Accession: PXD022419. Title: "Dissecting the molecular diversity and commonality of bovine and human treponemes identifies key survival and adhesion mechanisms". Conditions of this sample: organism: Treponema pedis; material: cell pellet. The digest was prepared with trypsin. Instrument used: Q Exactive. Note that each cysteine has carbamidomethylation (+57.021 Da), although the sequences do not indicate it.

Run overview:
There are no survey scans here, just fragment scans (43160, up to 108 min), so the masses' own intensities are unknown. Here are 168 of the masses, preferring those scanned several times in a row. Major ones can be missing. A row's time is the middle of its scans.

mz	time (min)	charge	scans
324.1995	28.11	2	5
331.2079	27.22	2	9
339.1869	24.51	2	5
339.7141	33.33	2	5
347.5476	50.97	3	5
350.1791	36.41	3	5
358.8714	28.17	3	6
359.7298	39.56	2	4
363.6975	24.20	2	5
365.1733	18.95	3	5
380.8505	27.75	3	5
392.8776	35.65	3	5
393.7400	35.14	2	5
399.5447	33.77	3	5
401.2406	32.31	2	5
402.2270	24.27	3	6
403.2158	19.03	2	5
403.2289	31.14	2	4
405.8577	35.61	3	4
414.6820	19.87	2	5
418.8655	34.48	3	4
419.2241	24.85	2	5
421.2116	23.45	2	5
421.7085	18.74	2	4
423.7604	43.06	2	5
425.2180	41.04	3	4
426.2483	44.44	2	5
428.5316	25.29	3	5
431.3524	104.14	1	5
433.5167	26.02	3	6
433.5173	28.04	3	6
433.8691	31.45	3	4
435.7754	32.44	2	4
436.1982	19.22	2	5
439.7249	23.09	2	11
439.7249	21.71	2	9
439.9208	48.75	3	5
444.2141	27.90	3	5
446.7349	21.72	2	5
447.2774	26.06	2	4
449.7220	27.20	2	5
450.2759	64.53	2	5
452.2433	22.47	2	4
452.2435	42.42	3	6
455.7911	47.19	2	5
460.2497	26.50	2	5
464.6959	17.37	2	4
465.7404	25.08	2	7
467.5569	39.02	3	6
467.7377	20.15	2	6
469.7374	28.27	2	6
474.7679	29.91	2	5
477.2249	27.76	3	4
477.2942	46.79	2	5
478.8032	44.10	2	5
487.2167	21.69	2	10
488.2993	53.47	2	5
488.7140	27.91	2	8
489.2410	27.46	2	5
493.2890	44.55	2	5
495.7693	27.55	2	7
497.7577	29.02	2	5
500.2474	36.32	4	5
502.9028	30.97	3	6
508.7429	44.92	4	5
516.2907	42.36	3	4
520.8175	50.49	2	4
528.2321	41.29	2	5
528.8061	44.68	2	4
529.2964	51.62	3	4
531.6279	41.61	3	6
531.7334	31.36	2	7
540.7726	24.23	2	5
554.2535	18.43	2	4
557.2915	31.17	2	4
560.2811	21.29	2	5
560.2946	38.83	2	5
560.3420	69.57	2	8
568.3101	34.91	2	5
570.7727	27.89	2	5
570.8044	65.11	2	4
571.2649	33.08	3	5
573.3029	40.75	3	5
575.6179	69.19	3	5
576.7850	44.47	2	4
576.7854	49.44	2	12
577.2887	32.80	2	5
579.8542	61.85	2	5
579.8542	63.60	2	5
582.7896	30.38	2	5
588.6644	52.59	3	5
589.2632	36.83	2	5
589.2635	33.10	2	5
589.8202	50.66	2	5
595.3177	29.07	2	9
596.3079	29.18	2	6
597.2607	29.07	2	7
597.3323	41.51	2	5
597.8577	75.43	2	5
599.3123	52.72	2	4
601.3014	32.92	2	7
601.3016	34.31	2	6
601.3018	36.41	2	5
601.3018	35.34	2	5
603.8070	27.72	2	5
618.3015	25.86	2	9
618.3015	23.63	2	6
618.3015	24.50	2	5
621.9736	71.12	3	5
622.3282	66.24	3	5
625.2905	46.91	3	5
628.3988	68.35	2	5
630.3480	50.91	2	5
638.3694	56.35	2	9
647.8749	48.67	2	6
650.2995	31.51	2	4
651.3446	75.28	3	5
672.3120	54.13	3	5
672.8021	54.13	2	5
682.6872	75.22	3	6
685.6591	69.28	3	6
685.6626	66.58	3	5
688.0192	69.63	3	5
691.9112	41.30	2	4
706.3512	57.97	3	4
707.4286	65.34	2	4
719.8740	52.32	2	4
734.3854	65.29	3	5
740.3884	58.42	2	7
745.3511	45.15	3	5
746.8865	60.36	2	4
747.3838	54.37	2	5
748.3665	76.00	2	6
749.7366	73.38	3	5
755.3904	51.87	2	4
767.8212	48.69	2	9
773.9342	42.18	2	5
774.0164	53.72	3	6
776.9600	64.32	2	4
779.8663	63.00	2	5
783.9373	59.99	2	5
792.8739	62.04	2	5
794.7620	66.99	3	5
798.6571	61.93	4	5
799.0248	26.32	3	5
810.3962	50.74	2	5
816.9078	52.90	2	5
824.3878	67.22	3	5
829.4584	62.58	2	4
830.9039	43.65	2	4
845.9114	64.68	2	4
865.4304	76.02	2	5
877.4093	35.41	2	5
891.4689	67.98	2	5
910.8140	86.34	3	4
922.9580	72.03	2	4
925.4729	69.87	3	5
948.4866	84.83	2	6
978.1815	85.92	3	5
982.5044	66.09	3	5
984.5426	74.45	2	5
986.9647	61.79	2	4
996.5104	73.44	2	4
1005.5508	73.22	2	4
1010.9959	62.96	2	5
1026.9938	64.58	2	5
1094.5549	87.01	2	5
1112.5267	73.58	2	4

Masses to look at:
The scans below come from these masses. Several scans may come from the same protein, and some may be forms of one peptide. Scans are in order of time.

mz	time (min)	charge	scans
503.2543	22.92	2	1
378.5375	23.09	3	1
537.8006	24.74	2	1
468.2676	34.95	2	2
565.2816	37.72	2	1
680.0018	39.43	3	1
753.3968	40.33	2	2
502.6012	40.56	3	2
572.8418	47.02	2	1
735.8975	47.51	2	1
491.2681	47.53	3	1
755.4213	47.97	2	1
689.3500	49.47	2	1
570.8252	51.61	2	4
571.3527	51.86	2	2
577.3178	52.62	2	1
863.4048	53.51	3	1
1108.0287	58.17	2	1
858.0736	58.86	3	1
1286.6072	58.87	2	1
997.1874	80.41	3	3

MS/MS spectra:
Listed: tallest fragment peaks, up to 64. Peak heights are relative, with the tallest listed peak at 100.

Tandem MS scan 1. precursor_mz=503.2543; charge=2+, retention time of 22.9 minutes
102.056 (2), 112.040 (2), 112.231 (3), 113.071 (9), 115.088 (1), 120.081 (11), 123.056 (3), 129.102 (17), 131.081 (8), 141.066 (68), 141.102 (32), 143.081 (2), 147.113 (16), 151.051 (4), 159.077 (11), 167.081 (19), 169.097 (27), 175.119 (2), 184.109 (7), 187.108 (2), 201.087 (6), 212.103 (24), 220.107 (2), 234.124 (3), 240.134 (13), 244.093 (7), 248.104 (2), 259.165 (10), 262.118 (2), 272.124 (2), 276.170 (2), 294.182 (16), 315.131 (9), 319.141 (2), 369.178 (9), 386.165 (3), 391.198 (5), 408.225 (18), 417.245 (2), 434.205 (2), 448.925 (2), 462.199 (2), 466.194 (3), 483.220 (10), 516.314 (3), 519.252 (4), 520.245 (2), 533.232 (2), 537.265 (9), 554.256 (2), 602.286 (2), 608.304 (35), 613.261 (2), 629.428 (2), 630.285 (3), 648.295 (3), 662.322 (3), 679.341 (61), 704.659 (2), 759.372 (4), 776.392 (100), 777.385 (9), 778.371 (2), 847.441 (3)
Annotation: 776.39 [y7], 141.07 [b2-H2O], 679.34 [y6], 608.30 [y5], 141.10 [int(AP-CO)], 169.10 [int(AP)], 212.10 [b3-H2O], 408.23 [y3], 129.10 [y1-H2O], 294.18 [y2], 147.11 [y1], 240.13 [int(APA)], 159.08 [b2], 120.08 [F immonium], 483.22 [int(PAAEN)], 369.18 [int(PAAE)], 315.13 [int(AEN)], 537.27 [y4], 131.08 [a2], 244.09 [int(EN)], 201.09 [int(AE)], 391.20 [y3-NH3], 519.25 [y4-H2O], 759.37 [y7-NH3], 234.12 [int(NF-CO)], 386.17 [int(AAEN)], 630.29 [int(PAAENF)], 462.20 [int(AENF)], 276.17 [y2-H2O], 262.12 [int(NF)], 143.08 [int(AA)], 520.25 [y4-NH3], 272.12 [int(AAE)], 102.06 [E immonium], 115.09 [int(AA-CO)]
Call: GTAPAAENFK
Chance of being right: 0.99
From: Endo-1,4-beta-xylanase (TPE_0521, S5ZKA9, Treponema pedis)

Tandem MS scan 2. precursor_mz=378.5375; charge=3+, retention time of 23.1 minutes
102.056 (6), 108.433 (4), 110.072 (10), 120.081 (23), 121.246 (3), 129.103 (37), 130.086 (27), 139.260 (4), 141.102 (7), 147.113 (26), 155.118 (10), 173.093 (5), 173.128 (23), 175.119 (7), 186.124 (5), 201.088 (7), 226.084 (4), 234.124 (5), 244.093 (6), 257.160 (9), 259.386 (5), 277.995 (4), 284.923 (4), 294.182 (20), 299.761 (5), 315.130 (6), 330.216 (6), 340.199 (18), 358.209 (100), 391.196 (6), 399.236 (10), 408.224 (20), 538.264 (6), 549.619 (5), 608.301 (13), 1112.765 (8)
Relative to scan 1, this peptide measures about 128.10 Da heavier. Recurring here: that scan's y1, y2, y3 and y5.
Annotation: 358.21 [b4], 129.10 [y1-H2O], 130.09 [y1-NH3], 147.11 [y1], 120.08 [F immonium], 408.22 [y3], 294.18 [y2], 340.20 [b4-H2O], 608.30 [y5], 201.09 [int(AE)], 391.20 [y3-NH3], 315.13 [int(AEN)], 102.06 [E immonium], 330.22 [a4], 244.09 [int(EN)], 173.09 [int(TA)], 186.12 [b2], 226.08 [int(EN-H2O)]
Call: KGTAPAAENFK
Chance of being right: 0.99
From: Endo-1,4-beta-xylanase (TPE_0521, S5ZKA9, Treponema pedis)

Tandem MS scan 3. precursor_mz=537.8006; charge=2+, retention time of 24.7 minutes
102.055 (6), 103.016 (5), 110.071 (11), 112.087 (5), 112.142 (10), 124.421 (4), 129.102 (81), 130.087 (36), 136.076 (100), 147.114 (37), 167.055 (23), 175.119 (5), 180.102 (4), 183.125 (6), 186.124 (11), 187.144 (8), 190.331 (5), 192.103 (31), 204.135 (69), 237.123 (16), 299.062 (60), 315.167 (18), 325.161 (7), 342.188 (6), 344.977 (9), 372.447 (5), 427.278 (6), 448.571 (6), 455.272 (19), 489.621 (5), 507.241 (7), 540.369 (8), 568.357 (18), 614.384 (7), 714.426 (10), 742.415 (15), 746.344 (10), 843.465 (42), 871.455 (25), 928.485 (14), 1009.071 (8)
Annotation: 129.10 [y1-H2O], 204.14 [y2], 843.47 [a8], 147.11 [y1], 130.09 [y1-NH3], 871.46 [b8], 455.27 [b4], 568.36 [b5], 315.17 [y3-H2O], 742.42 [b7], 928.49 [b9], 186.12 [y2-H2O], 714.43 [a7], 507.24 [y5], 325.16 [b3-NH3], 427.28 [a4], 342.19 [b3], 102.06 [E immonium], 112.09 [R-NH3 immonium]
Call: RANILSSEGK
Chance of being right: 0.99
From: Paraslipin (FUT82_15255, A0A0B7H044, Treponema phagedenis)

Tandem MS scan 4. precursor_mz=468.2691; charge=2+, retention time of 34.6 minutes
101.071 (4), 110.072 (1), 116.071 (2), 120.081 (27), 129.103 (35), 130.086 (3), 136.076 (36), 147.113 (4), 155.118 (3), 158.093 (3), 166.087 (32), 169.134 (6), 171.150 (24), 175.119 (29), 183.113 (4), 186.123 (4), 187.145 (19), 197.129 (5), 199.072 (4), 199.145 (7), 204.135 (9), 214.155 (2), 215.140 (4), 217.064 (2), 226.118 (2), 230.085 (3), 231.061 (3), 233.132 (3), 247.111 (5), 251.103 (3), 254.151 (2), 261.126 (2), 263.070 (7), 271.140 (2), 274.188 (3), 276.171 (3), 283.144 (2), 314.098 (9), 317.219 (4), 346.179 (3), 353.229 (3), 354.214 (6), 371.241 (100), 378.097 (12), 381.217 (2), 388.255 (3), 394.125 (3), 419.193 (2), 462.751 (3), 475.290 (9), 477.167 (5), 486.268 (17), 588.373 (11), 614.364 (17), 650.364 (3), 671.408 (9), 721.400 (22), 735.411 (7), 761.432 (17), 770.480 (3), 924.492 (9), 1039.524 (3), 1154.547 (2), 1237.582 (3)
Annotation: 136.08 [Y immonium], 175.12 [y1], 721.40 [y6], 187.15 [a2], 197.13 [b2-H2O], 101.07 [Q immonium], 215.14 [b2], 158.09 [y1-NH3], 650.36 [y5], 271.14 [int(AAQ)]
Call: TLAAQLYR
Chance of being right: 0.70
Alternative assignments: TIAGAFSIR (0.15)
From: UvrABC system protein B (uvrB, A0A0B7GWA5, Treponema phagedenis), if the peptide is right
Probably mixed in: VM(+15.99)DDYFKDPVR, 3+, precursor 467.56. Ions: 247.11 [b2], 274.19 [y2], 371.24 [y3], 477.17 [b4], 486.27 [y4], 614.36 [y5], 761.43 [y6], 924.49 [y7], 1039.52 [y8], 1154.55 [y9]

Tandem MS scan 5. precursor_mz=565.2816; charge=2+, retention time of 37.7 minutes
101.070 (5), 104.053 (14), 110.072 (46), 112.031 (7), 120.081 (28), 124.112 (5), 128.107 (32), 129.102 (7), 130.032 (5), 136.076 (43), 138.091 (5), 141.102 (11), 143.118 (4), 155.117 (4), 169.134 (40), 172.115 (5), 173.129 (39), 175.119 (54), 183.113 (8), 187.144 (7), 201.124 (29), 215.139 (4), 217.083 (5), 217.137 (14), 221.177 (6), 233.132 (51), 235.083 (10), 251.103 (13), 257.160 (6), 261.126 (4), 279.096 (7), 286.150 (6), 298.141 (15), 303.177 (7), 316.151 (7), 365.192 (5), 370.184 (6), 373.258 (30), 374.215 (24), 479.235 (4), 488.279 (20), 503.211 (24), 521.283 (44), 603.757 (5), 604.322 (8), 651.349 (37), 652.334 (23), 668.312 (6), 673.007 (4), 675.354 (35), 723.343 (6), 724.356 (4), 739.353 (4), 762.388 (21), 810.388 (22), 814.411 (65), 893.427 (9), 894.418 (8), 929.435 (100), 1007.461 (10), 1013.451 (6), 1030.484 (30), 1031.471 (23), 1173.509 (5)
Annotation: 929.44 [y7], 814.41 [y6], 175.12 [y1], 136.08 [Y immonium], 173.13 [a2], 651.35 [y5], 1030.48 [y8], 373.26 [y3], 201.12 [b2], 488.28 [y4], 298.14 [b3-H2O], 251.10 [int(DY-CO)], 183.11 [b2-H2O], 279.10 [int(DY)], 316.15 [b3], 1013.45 [y8-NH3], 257.16 [y2-NH3], 217.08 [int(TD)]
Call: VTDYYDVVR
Chance of being right: 0.99
From: CRISPR-associated protein Cas2 (TPE_1977, S6A4H8, Treponema pedis)

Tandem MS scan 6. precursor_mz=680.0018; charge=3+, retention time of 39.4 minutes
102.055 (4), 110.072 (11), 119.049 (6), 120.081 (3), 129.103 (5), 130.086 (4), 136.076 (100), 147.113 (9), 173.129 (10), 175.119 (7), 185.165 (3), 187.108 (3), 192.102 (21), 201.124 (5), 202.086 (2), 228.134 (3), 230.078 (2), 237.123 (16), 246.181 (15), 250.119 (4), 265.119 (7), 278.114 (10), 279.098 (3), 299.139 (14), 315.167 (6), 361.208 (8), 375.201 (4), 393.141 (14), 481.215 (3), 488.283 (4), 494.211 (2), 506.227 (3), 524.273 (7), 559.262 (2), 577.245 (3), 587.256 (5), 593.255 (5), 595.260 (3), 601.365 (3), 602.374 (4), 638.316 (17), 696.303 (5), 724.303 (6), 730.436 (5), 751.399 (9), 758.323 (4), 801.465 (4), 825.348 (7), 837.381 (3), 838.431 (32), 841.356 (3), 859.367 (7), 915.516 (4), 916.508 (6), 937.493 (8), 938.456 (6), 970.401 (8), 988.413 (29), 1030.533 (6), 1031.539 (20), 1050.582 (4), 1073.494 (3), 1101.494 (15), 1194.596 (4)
Annotation: 136.08 [Y immonium], 838.43 [y7], 988.41 [b10], 638.32 [y5], 237.12 [a2], 1101.49 [b11], 246.18 [y2], 393.14 [int(NYD)], 110.07 [H immonium], 173.13 [int(SI-CO)], 278.11 [int(NY)], 751.40 [y6], 147.11 [y1], 361.21 [y3], 937.49 [y8], 970.40 [b10-H2O], 859.37 [b9], 524.27 [y4], 265.12 [b2], 315.17 [int(SIN)], 587.26 [b6], 201.12 [int(SI)], 129.10 [y1-H2O], 1050.58 [y9], 102.06 [E immonium], 250.12 [int(NY-CO)], 130.09 [y1-NH3], 758.32 [b8], 841.36 [b9-H2O], 228.13 [int(IN)], 279.10 [int(YD)], 187.11 [int(VS)], 506.23 [int(INYD)], 559.26 [a6]
Call: YTGGAHGNTELVSINYDVK
Chance of being right: 0.99
From: Endo-1,4-beta-xylanase (TPE_0521, S5ZKA9, Treponema pedis)

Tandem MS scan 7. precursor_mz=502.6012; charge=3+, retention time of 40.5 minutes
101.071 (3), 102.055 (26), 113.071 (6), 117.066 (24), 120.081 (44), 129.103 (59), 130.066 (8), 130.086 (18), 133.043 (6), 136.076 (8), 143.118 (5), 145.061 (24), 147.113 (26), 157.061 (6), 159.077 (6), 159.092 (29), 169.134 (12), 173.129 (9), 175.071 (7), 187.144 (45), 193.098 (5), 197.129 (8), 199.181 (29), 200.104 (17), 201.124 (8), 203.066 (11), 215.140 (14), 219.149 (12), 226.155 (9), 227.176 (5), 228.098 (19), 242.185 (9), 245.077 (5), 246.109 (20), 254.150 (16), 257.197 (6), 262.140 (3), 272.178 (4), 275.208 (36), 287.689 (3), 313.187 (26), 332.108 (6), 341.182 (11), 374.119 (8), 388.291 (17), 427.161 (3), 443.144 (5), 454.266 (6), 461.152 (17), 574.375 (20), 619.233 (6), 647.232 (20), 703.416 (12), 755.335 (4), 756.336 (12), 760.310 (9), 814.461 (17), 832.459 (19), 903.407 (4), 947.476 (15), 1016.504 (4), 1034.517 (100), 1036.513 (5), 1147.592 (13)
Annotation: 1034.52 [y8], 129.10 [y1-H2O], 187.14 [int(TL-CO)], 275.21 [y2], 159.09 [W immonium], 199.18 [int(LI-CO)], 102.06 [E immonium], 147.11 [y1], 145.06 [b2], 117.07 [a2], 574.38 [y4], 246.11 [b3], 228.10 [b3-H2O], 832.46 [y6], 130.09 [y1-NH3], 461.15 [int(SDEE)], 388.29 [y3], 947.48 [y7], 215.14 [int(TL)], 1147.59 [y9], 703.42 [y5], 341.18 [b4-H2O], 203.07 [int(SD)], 173.13 [int(IS-CO)], 242.19 [int(IK)], 201.12 [int(IS)], 374.12 [int(DEE)], 197.13 [int(TL-H2O)], 175.07 [int(SD-CO)], 159.08 [int(GT)], 332.11 [int(SDE)], 257.20 [y2-H2O], 454.27 [b5-H2O], 245.08 [int(DE)], 227.18 [int(LI)], 1016.50 [y8-H2O], 287.69 [y4^2]
Call: SGTLISDEEWIKK
Chance of being right: 0.99
From: Endo-1,4-beta-xylanase (TPE_0521, S5ZKA9, Treponema pedis)

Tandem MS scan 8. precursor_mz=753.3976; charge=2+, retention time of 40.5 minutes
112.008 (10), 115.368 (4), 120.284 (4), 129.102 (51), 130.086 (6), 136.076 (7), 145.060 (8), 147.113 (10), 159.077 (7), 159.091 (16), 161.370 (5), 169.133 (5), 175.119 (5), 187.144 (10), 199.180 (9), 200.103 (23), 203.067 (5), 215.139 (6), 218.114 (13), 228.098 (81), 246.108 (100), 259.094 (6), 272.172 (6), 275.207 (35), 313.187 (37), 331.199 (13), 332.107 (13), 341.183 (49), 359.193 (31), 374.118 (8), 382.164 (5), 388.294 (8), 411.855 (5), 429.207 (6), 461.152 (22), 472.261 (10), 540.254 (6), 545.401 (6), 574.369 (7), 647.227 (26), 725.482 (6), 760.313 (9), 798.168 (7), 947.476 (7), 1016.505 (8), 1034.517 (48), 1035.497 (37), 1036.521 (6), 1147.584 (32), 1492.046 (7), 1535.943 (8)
Same neutral mass as scan 7, at another charge and at about the same time. Shared peaks include scan 7's b3, y1, y2, y3, y4, y7, y8 and y9.
Annotation: 246.11 [b3], 228.10 [b3-H2O], 129.10 [y1-H2O], 341.18 [b4-H2O], 1034.52 [y8], 275.21 [y2], 1147.58 [y9], 359.19 [b4], 461.15 [int(SDEE)], 159.09 [W immonium], 331.20 [a4], 332.11 [int(SDE)], 218.11 [a3], 187.14 [int(TL-CO)], 147.11 [y1], 374.12 [int(DEE)], 1016.51 [y8-H2O], 388.29 [y3], 145.06 [b2], 947.48 [y7], 574.37 [y4], 159.08 [int(GT)], 130.09 [y1-NH3], 259.09 [int(EE)], 215.14 [int(TL)], 203.07 [int(SD)]
Call: SGTLISDEEWIKK
Chance of being right: 0.99
From: Endo-1,4-beta-xylanase (TPE_0521, S5ZKA9, Treponema pedis)

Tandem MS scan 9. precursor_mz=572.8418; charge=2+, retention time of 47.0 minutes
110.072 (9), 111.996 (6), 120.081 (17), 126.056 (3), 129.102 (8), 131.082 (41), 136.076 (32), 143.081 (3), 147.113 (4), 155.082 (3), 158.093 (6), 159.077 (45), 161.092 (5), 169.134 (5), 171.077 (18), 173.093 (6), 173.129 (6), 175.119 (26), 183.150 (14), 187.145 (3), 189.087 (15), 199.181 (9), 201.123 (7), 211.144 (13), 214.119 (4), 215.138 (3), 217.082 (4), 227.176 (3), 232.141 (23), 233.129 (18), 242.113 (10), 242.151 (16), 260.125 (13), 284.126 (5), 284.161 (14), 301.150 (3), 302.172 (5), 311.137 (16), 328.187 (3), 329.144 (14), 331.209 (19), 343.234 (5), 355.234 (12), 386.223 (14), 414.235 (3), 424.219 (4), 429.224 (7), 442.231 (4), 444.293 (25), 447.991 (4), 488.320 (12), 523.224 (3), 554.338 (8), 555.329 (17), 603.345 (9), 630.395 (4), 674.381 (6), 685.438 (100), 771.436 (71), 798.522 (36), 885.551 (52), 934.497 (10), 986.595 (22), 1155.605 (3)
Annotation: 685.44 [y6], 885.55 [y8], 159.08 [b2], 131.08 [a2], 798.52 [y7], 175.12 [y1], 444.29 [y4], 232.14 [y2], 986.60 [y9], 331.21 [y3], 171.08 [int(TS-H2O)], 555.33 [y5-NH3], 242.15 [int(IQ)], 189.09 [int(TS)], 329.14 [b4-H2O], 284.16 [int(TSL-H2O)], 260.13 [b3], 355.23 [int(LIQ)], 242.11 [b3-H2O], 199.18 [int(LI-CO)], 201.12 [int(SL)], 158.09 [y1-NH3], 173.09 [int(AT)], 173.13 [int(SL-CO)], 302.17 [int(TSL)], 161.09 [int(TS-CO)], 442.23 [b5-H2O], 155.08 [int(AT-H2O)], 227.18 [int(LI)]
Call: SATSLIQIVGR
Chance of being right: 0.99
From: a variant or close relative of UvrABC system protein B (uvrB, A0A0B7GWA5, Treponema phagedenis)
Probably mixed in: LPYPADSIIR, 2+, precursor 572.82. Ions: 211.14 [b2], 488.32 [y4], 603.35 [y5], 674.38 [y6], 771.44 [y7], 934.50 [y8]

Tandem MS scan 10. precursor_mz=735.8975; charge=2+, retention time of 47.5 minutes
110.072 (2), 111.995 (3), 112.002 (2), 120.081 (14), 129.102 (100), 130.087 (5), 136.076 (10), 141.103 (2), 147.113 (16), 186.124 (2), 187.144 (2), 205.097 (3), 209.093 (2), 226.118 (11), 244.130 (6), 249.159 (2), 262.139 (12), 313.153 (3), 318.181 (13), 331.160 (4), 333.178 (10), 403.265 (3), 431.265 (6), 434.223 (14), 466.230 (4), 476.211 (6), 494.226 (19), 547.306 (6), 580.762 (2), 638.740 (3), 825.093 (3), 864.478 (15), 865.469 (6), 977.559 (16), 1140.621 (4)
Annotation: 129.10 [y1-H2O], 494.23 [b4], 977.56 [y9], 147.11 [y1], 864.48 [y8], 434.22 [y4], 120.08 [F immonium], 318.18 [int(IGF)], 262.14 [y2], 136.08 [Y immonium], 333.18 [y3], 547.31 [y5], 431.27 [int(IGFI)], 244.13 [y2-H2O], 476.21 [b4-H2O], 130.09 [y1-NH3], 331.16 [b3], 1140.62 [y10], 466.23 [a4], 313.15 [b3-H2O], 205.10 [int(GF)]
Call: SDKYIGFIITADK
Chance of being right: 0.99
From: Endo-1,4-beta-xylanase (TPE_0521, S5ZKA9, Treponema pedis)

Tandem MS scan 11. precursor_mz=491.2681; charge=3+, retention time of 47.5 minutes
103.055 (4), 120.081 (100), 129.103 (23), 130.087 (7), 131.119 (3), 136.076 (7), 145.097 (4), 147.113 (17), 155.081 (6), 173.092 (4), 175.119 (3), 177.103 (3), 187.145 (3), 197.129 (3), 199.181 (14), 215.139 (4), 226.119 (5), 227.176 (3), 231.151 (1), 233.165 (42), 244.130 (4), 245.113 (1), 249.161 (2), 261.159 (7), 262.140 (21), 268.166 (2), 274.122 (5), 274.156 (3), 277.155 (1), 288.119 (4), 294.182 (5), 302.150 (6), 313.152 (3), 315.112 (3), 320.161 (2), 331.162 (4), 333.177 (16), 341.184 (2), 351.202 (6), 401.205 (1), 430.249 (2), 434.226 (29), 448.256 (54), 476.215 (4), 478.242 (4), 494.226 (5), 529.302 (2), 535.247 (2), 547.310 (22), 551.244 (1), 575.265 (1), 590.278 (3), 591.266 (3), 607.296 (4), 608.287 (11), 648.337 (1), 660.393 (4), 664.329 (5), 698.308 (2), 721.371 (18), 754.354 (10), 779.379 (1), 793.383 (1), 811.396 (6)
Annotation: 120.08 [F immonium], 233.17 [int(FI-CO)], 434.23 [y4], 129.10 [y1-H2O], 547.31 [y5], 262.14 [y2], 147.11 [y1], 333.18 [y3], 199.18 [int(II-CO)], 130.09 [y1-NH3], 261.16 [int(FI)], 136.08 [Y immonium], 811.40 [b7], 155.08 [int(TA-H2O)], 664.33 [b6], 494.23 [b4], 145.10 [int(TA-CO)], 288.12 [int(TAD)], 660.39 [y6], 244.13 [y2-H2O], 215.14 [int(IT)], 331.16 [b3], 173.09 [int(TA)], 476.22 [b4-H2O], 590.28 [b5-NH3], 197.13 [int(IT-H2O)], 227.18 [int(II)], 313.15 [b3-H2O], 187.15 [int(IT-CO)], 274.16 [y5^2], 249.16 [int(YI-CO)], 529.30 [y5-H2O], 401.21 [int(ITAD)], 277.16 [int(YI)], 245.11 [y2-NH3], 793.38 [b7-H2O]
Call: SDKYIGFIITADK via the M+1 peak
Chance of being right: 0.99
From: Endo-1,4-beta-xylanase (TPE_0521, S5ZKA9, Treponema pedis)

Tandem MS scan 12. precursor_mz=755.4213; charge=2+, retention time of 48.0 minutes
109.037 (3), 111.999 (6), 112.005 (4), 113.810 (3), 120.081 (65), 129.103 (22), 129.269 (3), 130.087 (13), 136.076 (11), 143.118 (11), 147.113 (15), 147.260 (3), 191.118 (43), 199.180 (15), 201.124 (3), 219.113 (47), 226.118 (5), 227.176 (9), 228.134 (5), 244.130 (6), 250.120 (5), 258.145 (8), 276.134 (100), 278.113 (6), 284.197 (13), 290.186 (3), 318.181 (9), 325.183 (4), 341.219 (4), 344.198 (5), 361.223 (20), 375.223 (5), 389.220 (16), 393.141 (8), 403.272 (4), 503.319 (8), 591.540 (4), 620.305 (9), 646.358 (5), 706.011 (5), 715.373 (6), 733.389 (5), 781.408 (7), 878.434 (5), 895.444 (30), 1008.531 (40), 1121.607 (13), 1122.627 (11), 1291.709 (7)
Annotation: 276.13 [b3], 120.08 [F immonium], 219.11 [b2], 191.12 [a2], 1008.53 [y8], 895.44 [y7], 129.10 [y1-H2O], 361.22 [a4], 389.22 [b4], 147.11 [y1], 199.18 [int(LI-CO)], 284.20 [int(GLI)], 1121.61 [y9], 130.09 [y1-NH3], 136.08 [Y immonium], 227.18 [int(LI)], 318.18 [int(FGL)], 258.15 [y2-H2O], 393.14 [int(NYD)], 503.32 [y4], 1291.71 [y11], 781.41 [y6], 244.13 [int(DK)], 278.11 [int(NY)], 228.13 [int(IN)], 375.22 [y3], 878.43 [y7-NH3], 646.36 [y11^2], 250.12 [int(NY-CO)], 341.22 [int(IIN)]
Call: AFGLIINYDKVEK
Chance of being right: 0.99
From: Endo-1,4-beta-xylanase (TPE_0521, S5ZKA9, Treponema pedis)

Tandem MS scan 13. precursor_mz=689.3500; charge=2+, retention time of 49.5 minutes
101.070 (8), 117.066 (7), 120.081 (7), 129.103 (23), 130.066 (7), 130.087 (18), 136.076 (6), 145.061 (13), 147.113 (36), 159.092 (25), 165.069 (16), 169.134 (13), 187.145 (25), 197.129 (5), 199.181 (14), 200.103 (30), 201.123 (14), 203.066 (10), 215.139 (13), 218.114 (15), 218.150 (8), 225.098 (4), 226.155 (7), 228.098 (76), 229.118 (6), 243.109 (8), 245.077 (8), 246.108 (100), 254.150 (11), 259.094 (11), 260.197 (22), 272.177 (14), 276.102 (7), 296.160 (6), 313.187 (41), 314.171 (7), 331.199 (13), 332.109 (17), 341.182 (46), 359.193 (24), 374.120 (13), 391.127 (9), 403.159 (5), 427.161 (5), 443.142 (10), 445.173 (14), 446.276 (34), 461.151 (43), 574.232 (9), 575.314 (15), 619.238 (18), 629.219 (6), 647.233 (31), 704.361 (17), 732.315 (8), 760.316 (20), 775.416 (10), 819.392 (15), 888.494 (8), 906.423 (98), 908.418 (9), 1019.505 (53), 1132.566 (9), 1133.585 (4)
Against scan 8, the neutral mass is about 128.10 Da lighter. Recurring here: that scan's b2, b3, b4 and y1. Shifted by that mass: that scan's y3 to 260.20 (y2 here), y4 to 446.28 (y3 here), y7 to 819.39 (y6 here), y8 to 906.42 (y7 here), y9 to 1019.51 (y8 here).
Annotation: 246.11 [b3], 906.42 [y7], 228.10 [b3-H2O], 1019.51 [y8], 341.18 [b4-H2O], 461.15 [int(SDEE)], 147.11 [y1], 446.28 [y3], 187.15 [int(TL-CO)], 159.09 [W immonium], 359.19 [b4], 129.10 [y1-H2O], 260.20 [y2], 130.09 [y1-NH3], 704.36 [y5], 332.11 [int(SDE)], 575.31 [y4], 218.11 [a3], 819.39 [y6], 445.17 [int(EEW)], 201.12 [int(IS)], 331.20 [a4], 215.14 [int(TL)], 145.06 [b2], 374.12 [int(DEE)], 259.09 [int(EE)], 203.07 [int(SD)], 245.08 [int(DE)], 117.07 [a2], 197.13 [int(TL-H2O)], 427.16 [int(EEW-H2O)]
Call: SGTLISDEEWIK
Chance of being right: 0.99
From: Endo-1,4-beta-xylanase (TPE_0521, S5ZKA9, Treponema pedis)

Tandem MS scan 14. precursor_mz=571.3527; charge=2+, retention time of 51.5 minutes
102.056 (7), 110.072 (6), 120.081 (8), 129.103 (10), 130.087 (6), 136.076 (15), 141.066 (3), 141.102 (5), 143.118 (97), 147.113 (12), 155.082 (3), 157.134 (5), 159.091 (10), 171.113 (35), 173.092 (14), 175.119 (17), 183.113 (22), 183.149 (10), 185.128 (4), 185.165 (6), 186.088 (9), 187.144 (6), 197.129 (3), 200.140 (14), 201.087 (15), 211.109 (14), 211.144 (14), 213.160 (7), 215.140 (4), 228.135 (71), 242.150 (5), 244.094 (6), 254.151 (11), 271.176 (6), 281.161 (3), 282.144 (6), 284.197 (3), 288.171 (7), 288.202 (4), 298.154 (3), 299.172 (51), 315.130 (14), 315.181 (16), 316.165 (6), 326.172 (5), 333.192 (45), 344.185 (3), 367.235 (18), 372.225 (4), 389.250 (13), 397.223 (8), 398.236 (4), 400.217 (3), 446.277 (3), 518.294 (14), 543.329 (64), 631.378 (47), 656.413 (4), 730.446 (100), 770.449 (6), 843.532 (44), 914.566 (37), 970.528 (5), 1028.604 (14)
Annotation: 730.45 [y6], 228.14 [b2], 299.17 [b3], 631.38 [y5], 843.53 [y7], 914.57 [y8], 175.12 [y1], 211.11 [b2-NH3], 1028.60 [y9], 518.29 [y4], 200.14 [a2], 389.25 [y3], 186.09 [int(NA)], 213.16 [int(IV)], 102.06 [E immonium], 271.18 [a3], 187.14 [int(TL-CO)], 185.17 [int(IV-CO)], 282.14 [b3-NH3], 157.13 [int(AI-CO)], 372.23 [y3-NH3], 185.13 [int(AI)], 215.14 [int(TL)], 288.20 [y2], 284.20 [int(AIV)], 281.16 [b3-H2O], 197.13 [int(TL-H2O)]
Call: LNAIVLETLR
Chance of being right: 0.99
From: Endo-1,4-beta-xylanase (TPE_0521, S5ZKA9, Treponema pedis)
Probably mixed in: GIAENIPIWK, 2+, precursor 570.83. Ions: 147.11 [y1], 171.11 [b2], 242.15 [b3], 333.19 [y2], 446.28 [y3], 543.33 [y4], 656.41 [y5]

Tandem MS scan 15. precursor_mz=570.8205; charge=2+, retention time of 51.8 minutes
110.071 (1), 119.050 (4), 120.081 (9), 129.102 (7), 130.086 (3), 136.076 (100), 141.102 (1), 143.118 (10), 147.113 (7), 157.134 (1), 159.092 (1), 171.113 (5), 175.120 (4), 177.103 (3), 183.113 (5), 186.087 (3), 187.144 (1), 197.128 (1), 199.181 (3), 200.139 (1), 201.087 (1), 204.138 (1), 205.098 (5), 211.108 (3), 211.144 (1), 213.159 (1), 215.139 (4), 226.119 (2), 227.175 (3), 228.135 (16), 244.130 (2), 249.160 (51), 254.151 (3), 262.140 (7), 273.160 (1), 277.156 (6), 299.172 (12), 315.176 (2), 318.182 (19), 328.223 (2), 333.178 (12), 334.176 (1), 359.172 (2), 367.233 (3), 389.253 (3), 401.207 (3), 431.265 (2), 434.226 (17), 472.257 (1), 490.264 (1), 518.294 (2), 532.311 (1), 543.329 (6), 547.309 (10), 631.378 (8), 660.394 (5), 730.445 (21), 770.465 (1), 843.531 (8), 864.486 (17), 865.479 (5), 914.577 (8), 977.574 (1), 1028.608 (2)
Against scan 10, the neutral mass is about 330.15 Da lighter. Shared peaks include scan 10's y1, y2, y3, y4, y5, y8 and y9.
Annotation: 136.08 [Y immonium], 249.16 [a2], 318.18 [int(IGF)], 434.23 [y4], 864.49 [y8], 333.18 [y3], 143.12 [int(IG-CO)], 547.31 [y5], 120.08 [F immonium], 147.11 [y1], 129.10 [y1-H2O], 262.14 [y2], 277.16 [b2], 205.10 [int(GF)], 660.39 [y6], 171.11 [int(IG)], 215.14 [int(IT)], 130.09 [y1-NH3], 227.18 [int(II)], 401.21 [int(ITAD)], 177.10 [int(GF-CO)], 199.18 [int(II-CO)], 244.13 [y2-H2O], 431.27 [int(IGFI)], 328.22 [int(IIT)], 187.14 [int(IT-CO)], 977.57 [y9], 197.13 [int(IT-H2O)], 334.18 [b3]
Call: YIGFIITADK
Chance of being right: 0.99
From: Endo-1,4-beta-xylanase (TPE_0521, S5ZKA9, Treponema pedis)
Probably mixed in: LNAIVLETLR, 2+, precursor 571.35. Ions: 175.12 [y1], 228.14 [b2], 299.17 [b3], 389.25 [y3], 518.29 [y4], 631.38 [y5], 730.45 [y6], 843.53 [y7], 1028.61 [y9]

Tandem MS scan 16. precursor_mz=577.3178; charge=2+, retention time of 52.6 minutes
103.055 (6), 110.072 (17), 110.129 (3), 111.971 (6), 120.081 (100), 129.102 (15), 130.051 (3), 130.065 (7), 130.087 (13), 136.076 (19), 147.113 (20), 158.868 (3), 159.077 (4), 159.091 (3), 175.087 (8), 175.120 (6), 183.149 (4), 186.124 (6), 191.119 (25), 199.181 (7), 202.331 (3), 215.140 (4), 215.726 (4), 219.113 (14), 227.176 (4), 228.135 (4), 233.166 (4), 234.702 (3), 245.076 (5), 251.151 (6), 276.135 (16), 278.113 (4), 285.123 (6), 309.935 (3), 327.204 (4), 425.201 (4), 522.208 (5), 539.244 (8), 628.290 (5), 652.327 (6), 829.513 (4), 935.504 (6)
Relative to scan 12, the neutral mass is about 356.21 Da lighter. Shared peaks include that scan's b2, b3 and y1. Shifted by that mass: scan 12's y6 to 425.20 (y3 here), y7 to 539.24 (y4 here), y8 to 652.33 (y5 here), y11 to 935.50 (y8 here).
Annotation: 120.08 [F immonium], 191.12 [a2], 147.11 [y1], 136.08 [Y immonium], 276.14 [b3], 129.10 [y1-H2O], 219.11 [b2], 130.09 [y1-NH3], 539.24 [y4], 199.18 [int(LI-CO)], 652.33 [y5], 935.50 [y8], 227.18 [int(LI)], 425.20 [y3], 228.14 [int(IN)], 278.11 [int(NY)]
Call: AFGLIINYDK
Chance of being right: 0.99
From: Endo-1,4-beta-xylanase (TPE_0521, S5ZKA9, Treponema pedis)

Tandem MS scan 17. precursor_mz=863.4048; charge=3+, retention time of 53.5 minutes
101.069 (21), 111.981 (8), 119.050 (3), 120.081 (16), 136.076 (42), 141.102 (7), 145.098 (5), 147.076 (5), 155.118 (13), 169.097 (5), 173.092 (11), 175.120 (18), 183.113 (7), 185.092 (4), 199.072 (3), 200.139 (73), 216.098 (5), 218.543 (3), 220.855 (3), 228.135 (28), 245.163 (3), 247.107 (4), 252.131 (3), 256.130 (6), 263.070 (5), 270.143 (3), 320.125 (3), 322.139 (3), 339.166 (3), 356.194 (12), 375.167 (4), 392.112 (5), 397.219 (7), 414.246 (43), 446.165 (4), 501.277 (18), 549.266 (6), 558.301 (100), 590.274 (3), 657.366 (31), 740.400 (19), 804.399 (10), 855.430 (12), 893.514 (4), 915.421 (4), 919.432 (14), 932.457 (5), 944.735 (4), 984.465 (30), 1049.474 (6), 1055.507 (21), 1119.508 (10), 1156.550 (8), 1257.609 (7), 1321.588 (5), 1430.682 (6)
Annotation: 558.30 [y6], 200.14 [a2], 414.25 [y4], 136.08 [Y immonium], 657.37 [y7], 228.14 [b2], 101.07 [Q immonium], 1055.51 [y11-CH4SO], 501.28 [y5], 175.12 [y1], 120.08 [F immonium], 919.43 [y9], 855.43 [y9-CH4SO], 356.19 [b3], 173.09 [int(TA)], 1119.51 [y11], 804.40 [y8], 397.22 [y4-NH3], 141.10 [int(PA-CO)], 1257.61 [y13-CH4SO], 256.13 [int(SPA)], 169.10 [int(PA)], 216.10 [int(QS)], 263.07 [int(DM(+15.99))], 392.11 [int(EDM(+15.99))], 1321.59 [y13], 932.46 [b9], 145.10 [int(TA-CO)], 915.42 [b9-NH3], 185.09 [int(SP)], 320.13 [int(GFD)], 339.17 [b3-NH3]
Call: NIQSGFDGIYTATTAEDM(+15.99)VGSPAAR
Chance of being right: 0.99
From: Endo-1,4-beta-xylanase (TPE_0521, S5ZKA9, Treponema pedis)

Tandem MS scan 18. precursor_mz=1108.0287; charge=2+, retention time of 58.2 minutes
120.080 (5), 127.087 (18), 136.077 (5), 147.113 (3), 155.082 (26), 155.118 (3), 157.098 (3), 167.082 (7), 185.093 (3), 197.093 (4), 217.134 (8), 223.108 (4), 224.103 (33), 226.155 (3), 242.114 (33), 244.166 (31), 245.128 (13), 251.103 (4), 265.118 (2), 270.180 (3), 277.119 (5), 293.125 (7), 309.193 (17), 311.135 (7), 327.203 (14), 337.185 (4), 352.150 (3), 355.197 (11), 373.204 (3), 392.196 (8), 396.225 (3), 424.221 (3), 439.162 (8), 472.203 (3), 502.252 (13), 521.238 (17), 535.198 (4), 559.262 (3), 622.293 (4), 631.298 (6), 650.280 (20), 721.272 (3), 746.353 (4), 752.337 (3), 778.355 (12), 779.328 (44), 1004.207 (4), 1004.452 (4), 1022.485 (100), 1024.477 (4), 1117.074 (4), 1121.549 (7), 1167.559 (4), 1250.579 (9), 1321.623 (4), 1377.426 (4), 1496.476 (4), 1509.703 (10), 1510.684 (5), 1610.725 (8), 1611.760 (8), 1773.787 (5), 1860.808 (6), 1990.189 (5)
Annotation: -
Call: no confident match

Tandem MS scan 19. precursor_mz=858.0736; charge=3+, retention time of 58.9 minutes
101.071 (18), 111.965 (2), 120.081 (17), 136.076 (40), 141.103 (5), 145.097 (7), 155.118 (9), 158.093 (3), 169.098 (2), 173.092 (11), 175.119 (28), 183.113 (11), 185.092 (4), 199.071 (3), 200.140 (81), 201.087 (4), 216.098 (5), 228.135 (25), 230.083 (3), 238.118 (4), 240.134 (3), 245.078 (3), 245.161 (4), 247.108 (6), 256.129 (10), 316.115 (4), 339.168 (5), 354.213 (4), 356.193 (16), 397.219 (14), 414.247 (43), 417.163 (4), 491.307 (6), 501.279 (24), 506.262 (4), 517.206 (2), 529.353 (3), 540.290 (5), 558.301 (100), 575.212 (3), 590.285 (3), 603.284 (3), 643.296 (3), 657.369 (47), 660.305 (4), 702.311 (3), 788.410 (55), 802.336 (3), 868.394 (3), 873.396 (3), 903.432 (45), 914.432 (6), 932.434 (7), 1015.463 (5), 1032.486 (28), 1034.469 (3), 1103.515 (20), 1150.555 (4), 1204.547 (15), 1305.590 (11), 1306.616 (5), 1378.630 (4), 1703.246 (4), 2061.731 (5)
Relative to scan 17, this peptide measures about 15.99 Da lighter. Shared peaks include that scan's b2, b3, y1, y4, y5, y6 and y7. Moved by the same mass: scan 17's y8 to 788.41, y9 to 903.43, y11 to 1103.52.
Annotation: 558.30 [y6], 200.14 [a2], 788.41 [y8], 657.37 [y7], 903.43 [y9], 414.25 [y4], 136.08 [Y immonium], 175.12 [y1], 1032.49 [y10], 228.14 [b2], 501.28 [y5], 1103.52 [y11], 101.07 [Q immonium], 120.08 [F immonium], 356.19 [b3], 397.22 [y4-NH3], 173.09 [int(TA)], 256.13 [int(SPA)], 145.10 [int(TA-CO)], 914.43 [b9-H2O], 339.17 [b3-NH3], 216.10 [int(QS)], 540.29 [y6-H2O], 141.10 [int(PA-CO)], 316.12 [int(AED)], 417.16 [int(TAED)], 201.09 [int(AE)], 238.12 [int(SPA-H2O)], 185.09 [int(SP)], 802.34 [b8-NH3], 158.09 [y1-NH3], 240.13 [int(PAA)], 245.08 [int(ED)], 169.10 [int(PA)]
Call: NIQSGFDGIYTATTAEDMVGSPAAR
Chance of being right: 0.99
From: Endo-1,4-beta-xylanase (TPE_0521, S5ZKA9, Treponema pedis)

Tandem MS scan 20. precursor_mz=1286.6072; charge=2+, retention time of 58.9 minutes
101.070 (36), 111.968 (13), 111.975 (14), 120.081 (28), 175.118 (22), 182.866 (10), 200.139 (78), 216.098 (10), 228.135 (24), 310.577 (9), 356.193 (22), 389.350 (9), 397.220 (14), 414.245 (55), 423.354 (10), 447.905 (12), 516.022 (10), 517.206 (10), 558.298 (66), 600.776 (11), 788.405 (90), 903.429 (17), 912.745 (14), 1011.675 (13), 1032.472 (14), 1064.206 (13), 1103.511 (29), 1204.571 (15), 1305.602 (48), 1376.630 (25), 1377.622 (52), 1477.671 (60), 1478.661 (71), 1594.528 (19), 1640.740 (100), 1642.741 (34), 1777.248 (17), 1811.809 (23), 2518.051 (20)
The same neutral mass as scan 19, in a different charge state and at about the same time. Recurring here: scan 19's b3, y1, y4, y6, y8, y9, y10 and y11.
Annotation: 1640.74 [y16], 788.41 [y8], 200.14 [a2], 558.30 [y6], 1477.67 [y15], 414.25 [y4], 1305.60 [y13], 101.07 [Q immonium], 1103.51 [y11], 120.08 [F immonium], 1376.63 [y14], 228.14 [b2], 356.19 [b3], 175.12 [y1], 903.43 [y9], 1204.57 [y12], 1032.47 [y10], 397.22 [y4-NH3], 216.10 [int(QS)]
Call: NIQSGFDGIYTATTAEDMVGSPAAR
Chance of being right: 0.99
From: Endo-1,4-beta-xylanase (TPE_0521, S5ZKA9, Treponema pedis)

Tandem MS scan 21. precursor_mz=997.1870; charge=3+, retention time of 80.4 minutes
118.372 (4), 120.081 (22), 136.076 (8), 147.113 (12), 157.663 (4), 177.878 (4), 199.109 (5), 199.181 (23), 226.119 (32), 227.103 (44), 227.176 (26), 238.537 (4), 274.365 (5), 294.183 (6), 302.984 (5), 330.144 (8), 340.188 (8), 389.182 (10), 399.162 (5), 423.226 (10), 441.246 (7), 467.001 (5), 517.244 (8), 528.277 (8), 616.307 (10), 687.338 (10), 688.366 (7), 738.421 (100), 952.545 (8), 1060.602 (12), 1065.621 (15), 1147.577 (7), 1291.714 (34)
Annotation: 738.42 [y6], 227.10 [int(PE)], 1291.71 [y11], 226.12 [int(PQ)], 227.18 [b2], 199.18 [a2], 120.08 [F immonium], 1065.62 [y9], 1060.60 [b9], 147.11 [y1], 389.18 [int(PQY)], 616.31 [int(PQYQV)], 136.08 [Y immonium], 952.55 [y8], 340.19 [int(PEI)], 528.28 [y4], 441.25 [y3], 294.18 [y2], 199.11 [int(PE-CO)]
Call: IIFPQYQVAPYSSGM(+15.99)PEITIPLSFFK
Chance of being right: 0.90
From: Endo-1,4-beta-xylanase (TPE_0521, S5ZKA9, Treponema pedis)

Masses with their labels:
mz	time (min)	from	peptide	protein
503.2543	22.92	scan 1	GTAPAAENFK	Endo-1,4-beta-xylanase (S5ZKA9)
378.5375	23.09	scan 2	KGTAPAAENFK	Endo-1,4-beta-xylanase (S5ZKA9)
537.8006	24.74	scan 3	RANILSSEGK	Paraslipin (A0A0B7H044)
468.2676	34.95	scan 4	TLAAQLYR (uncertain)	uvrB, if the peptide is right
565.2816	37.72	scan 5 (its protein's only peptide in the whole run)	VTDYYDVVR	CRISPR-associated protein Cas2 (S6A4H8) (rests on one peptide)
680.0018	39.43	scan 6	YTGGAHGNTELVSINYDVK	Endo-1,4-beta-xylanase (S5ZKA9)
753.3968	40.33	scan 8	SGTLISDEEWIKK	Endo-1,4-beta-xylanase (S5ZKA9)
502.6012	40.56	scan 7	SGTLISDEEWIKK	Endo-1,4-beta-xylanase (S5ZKA9)
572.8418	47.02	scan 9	SATSLIQIVGR	a variant or close relative of uvrB
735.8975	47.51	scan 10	SDKYIGFIITADK	Endo-1,4-beta-xylanase (S5ZKA9)
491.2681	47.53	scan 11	SDKYIGFIITADK via the M+1 peak	Endo-1,4-beta-xylanase (S5ZKA9)
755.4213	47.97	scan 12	AFGLIINYDKVEK	Endo-1,4-beta-xylanase (S5ZKA9)
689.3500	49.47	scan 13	SGTLISDEEWIK	Endo-1,4-beta-xylanase (S5ZKA9)
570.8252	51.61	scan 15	YIGFIITADK	Endo-1,4-beta-xylanase (S5ZKA9)
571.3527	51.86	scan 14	LNAIVLETLR	Endo-1,4-beta-xylanase (S5ZKA9)
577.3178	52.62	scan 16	AFGLIINYDK	Endo-1,4-beta-xylanase (S5ZKA9)
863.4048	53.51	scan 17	NIQSGFDGIYTATTAEDM(+15.99)VGSPAAR	Endo-1,4-beta-xylanase (S5ZKA9)
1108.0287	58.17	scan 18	unassigned	-
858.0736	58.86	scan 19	NIQSGFDGIYTATTAEDMVGSPAAR	Endo-1,4-beta-xylanase (S5ZKA9)
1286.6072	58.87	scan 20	NIQSGFDGIYTATTAEDMVGSPAAR	Endo-1,4-beta-xylanase (S5ZKA9)
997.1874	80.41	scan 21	IIFPQYQVAPYSSGM(+15.99)PEITIPLSFFK	Endo-1,4-beta-xylanase (S5ZKA9)

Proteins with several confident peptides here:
- Scans 1, 2, 6, 7, 8, 10, 11, 12, 13, 14, 15, 16, 17, 19, 20 and 21: 12 peptides of Endo-1,4-beta-xylanase (TPE_0521, S5ZKA9, Treponema pedis). These scans cover residues 58-137, 173-195 and 206-231 of its 231 residues.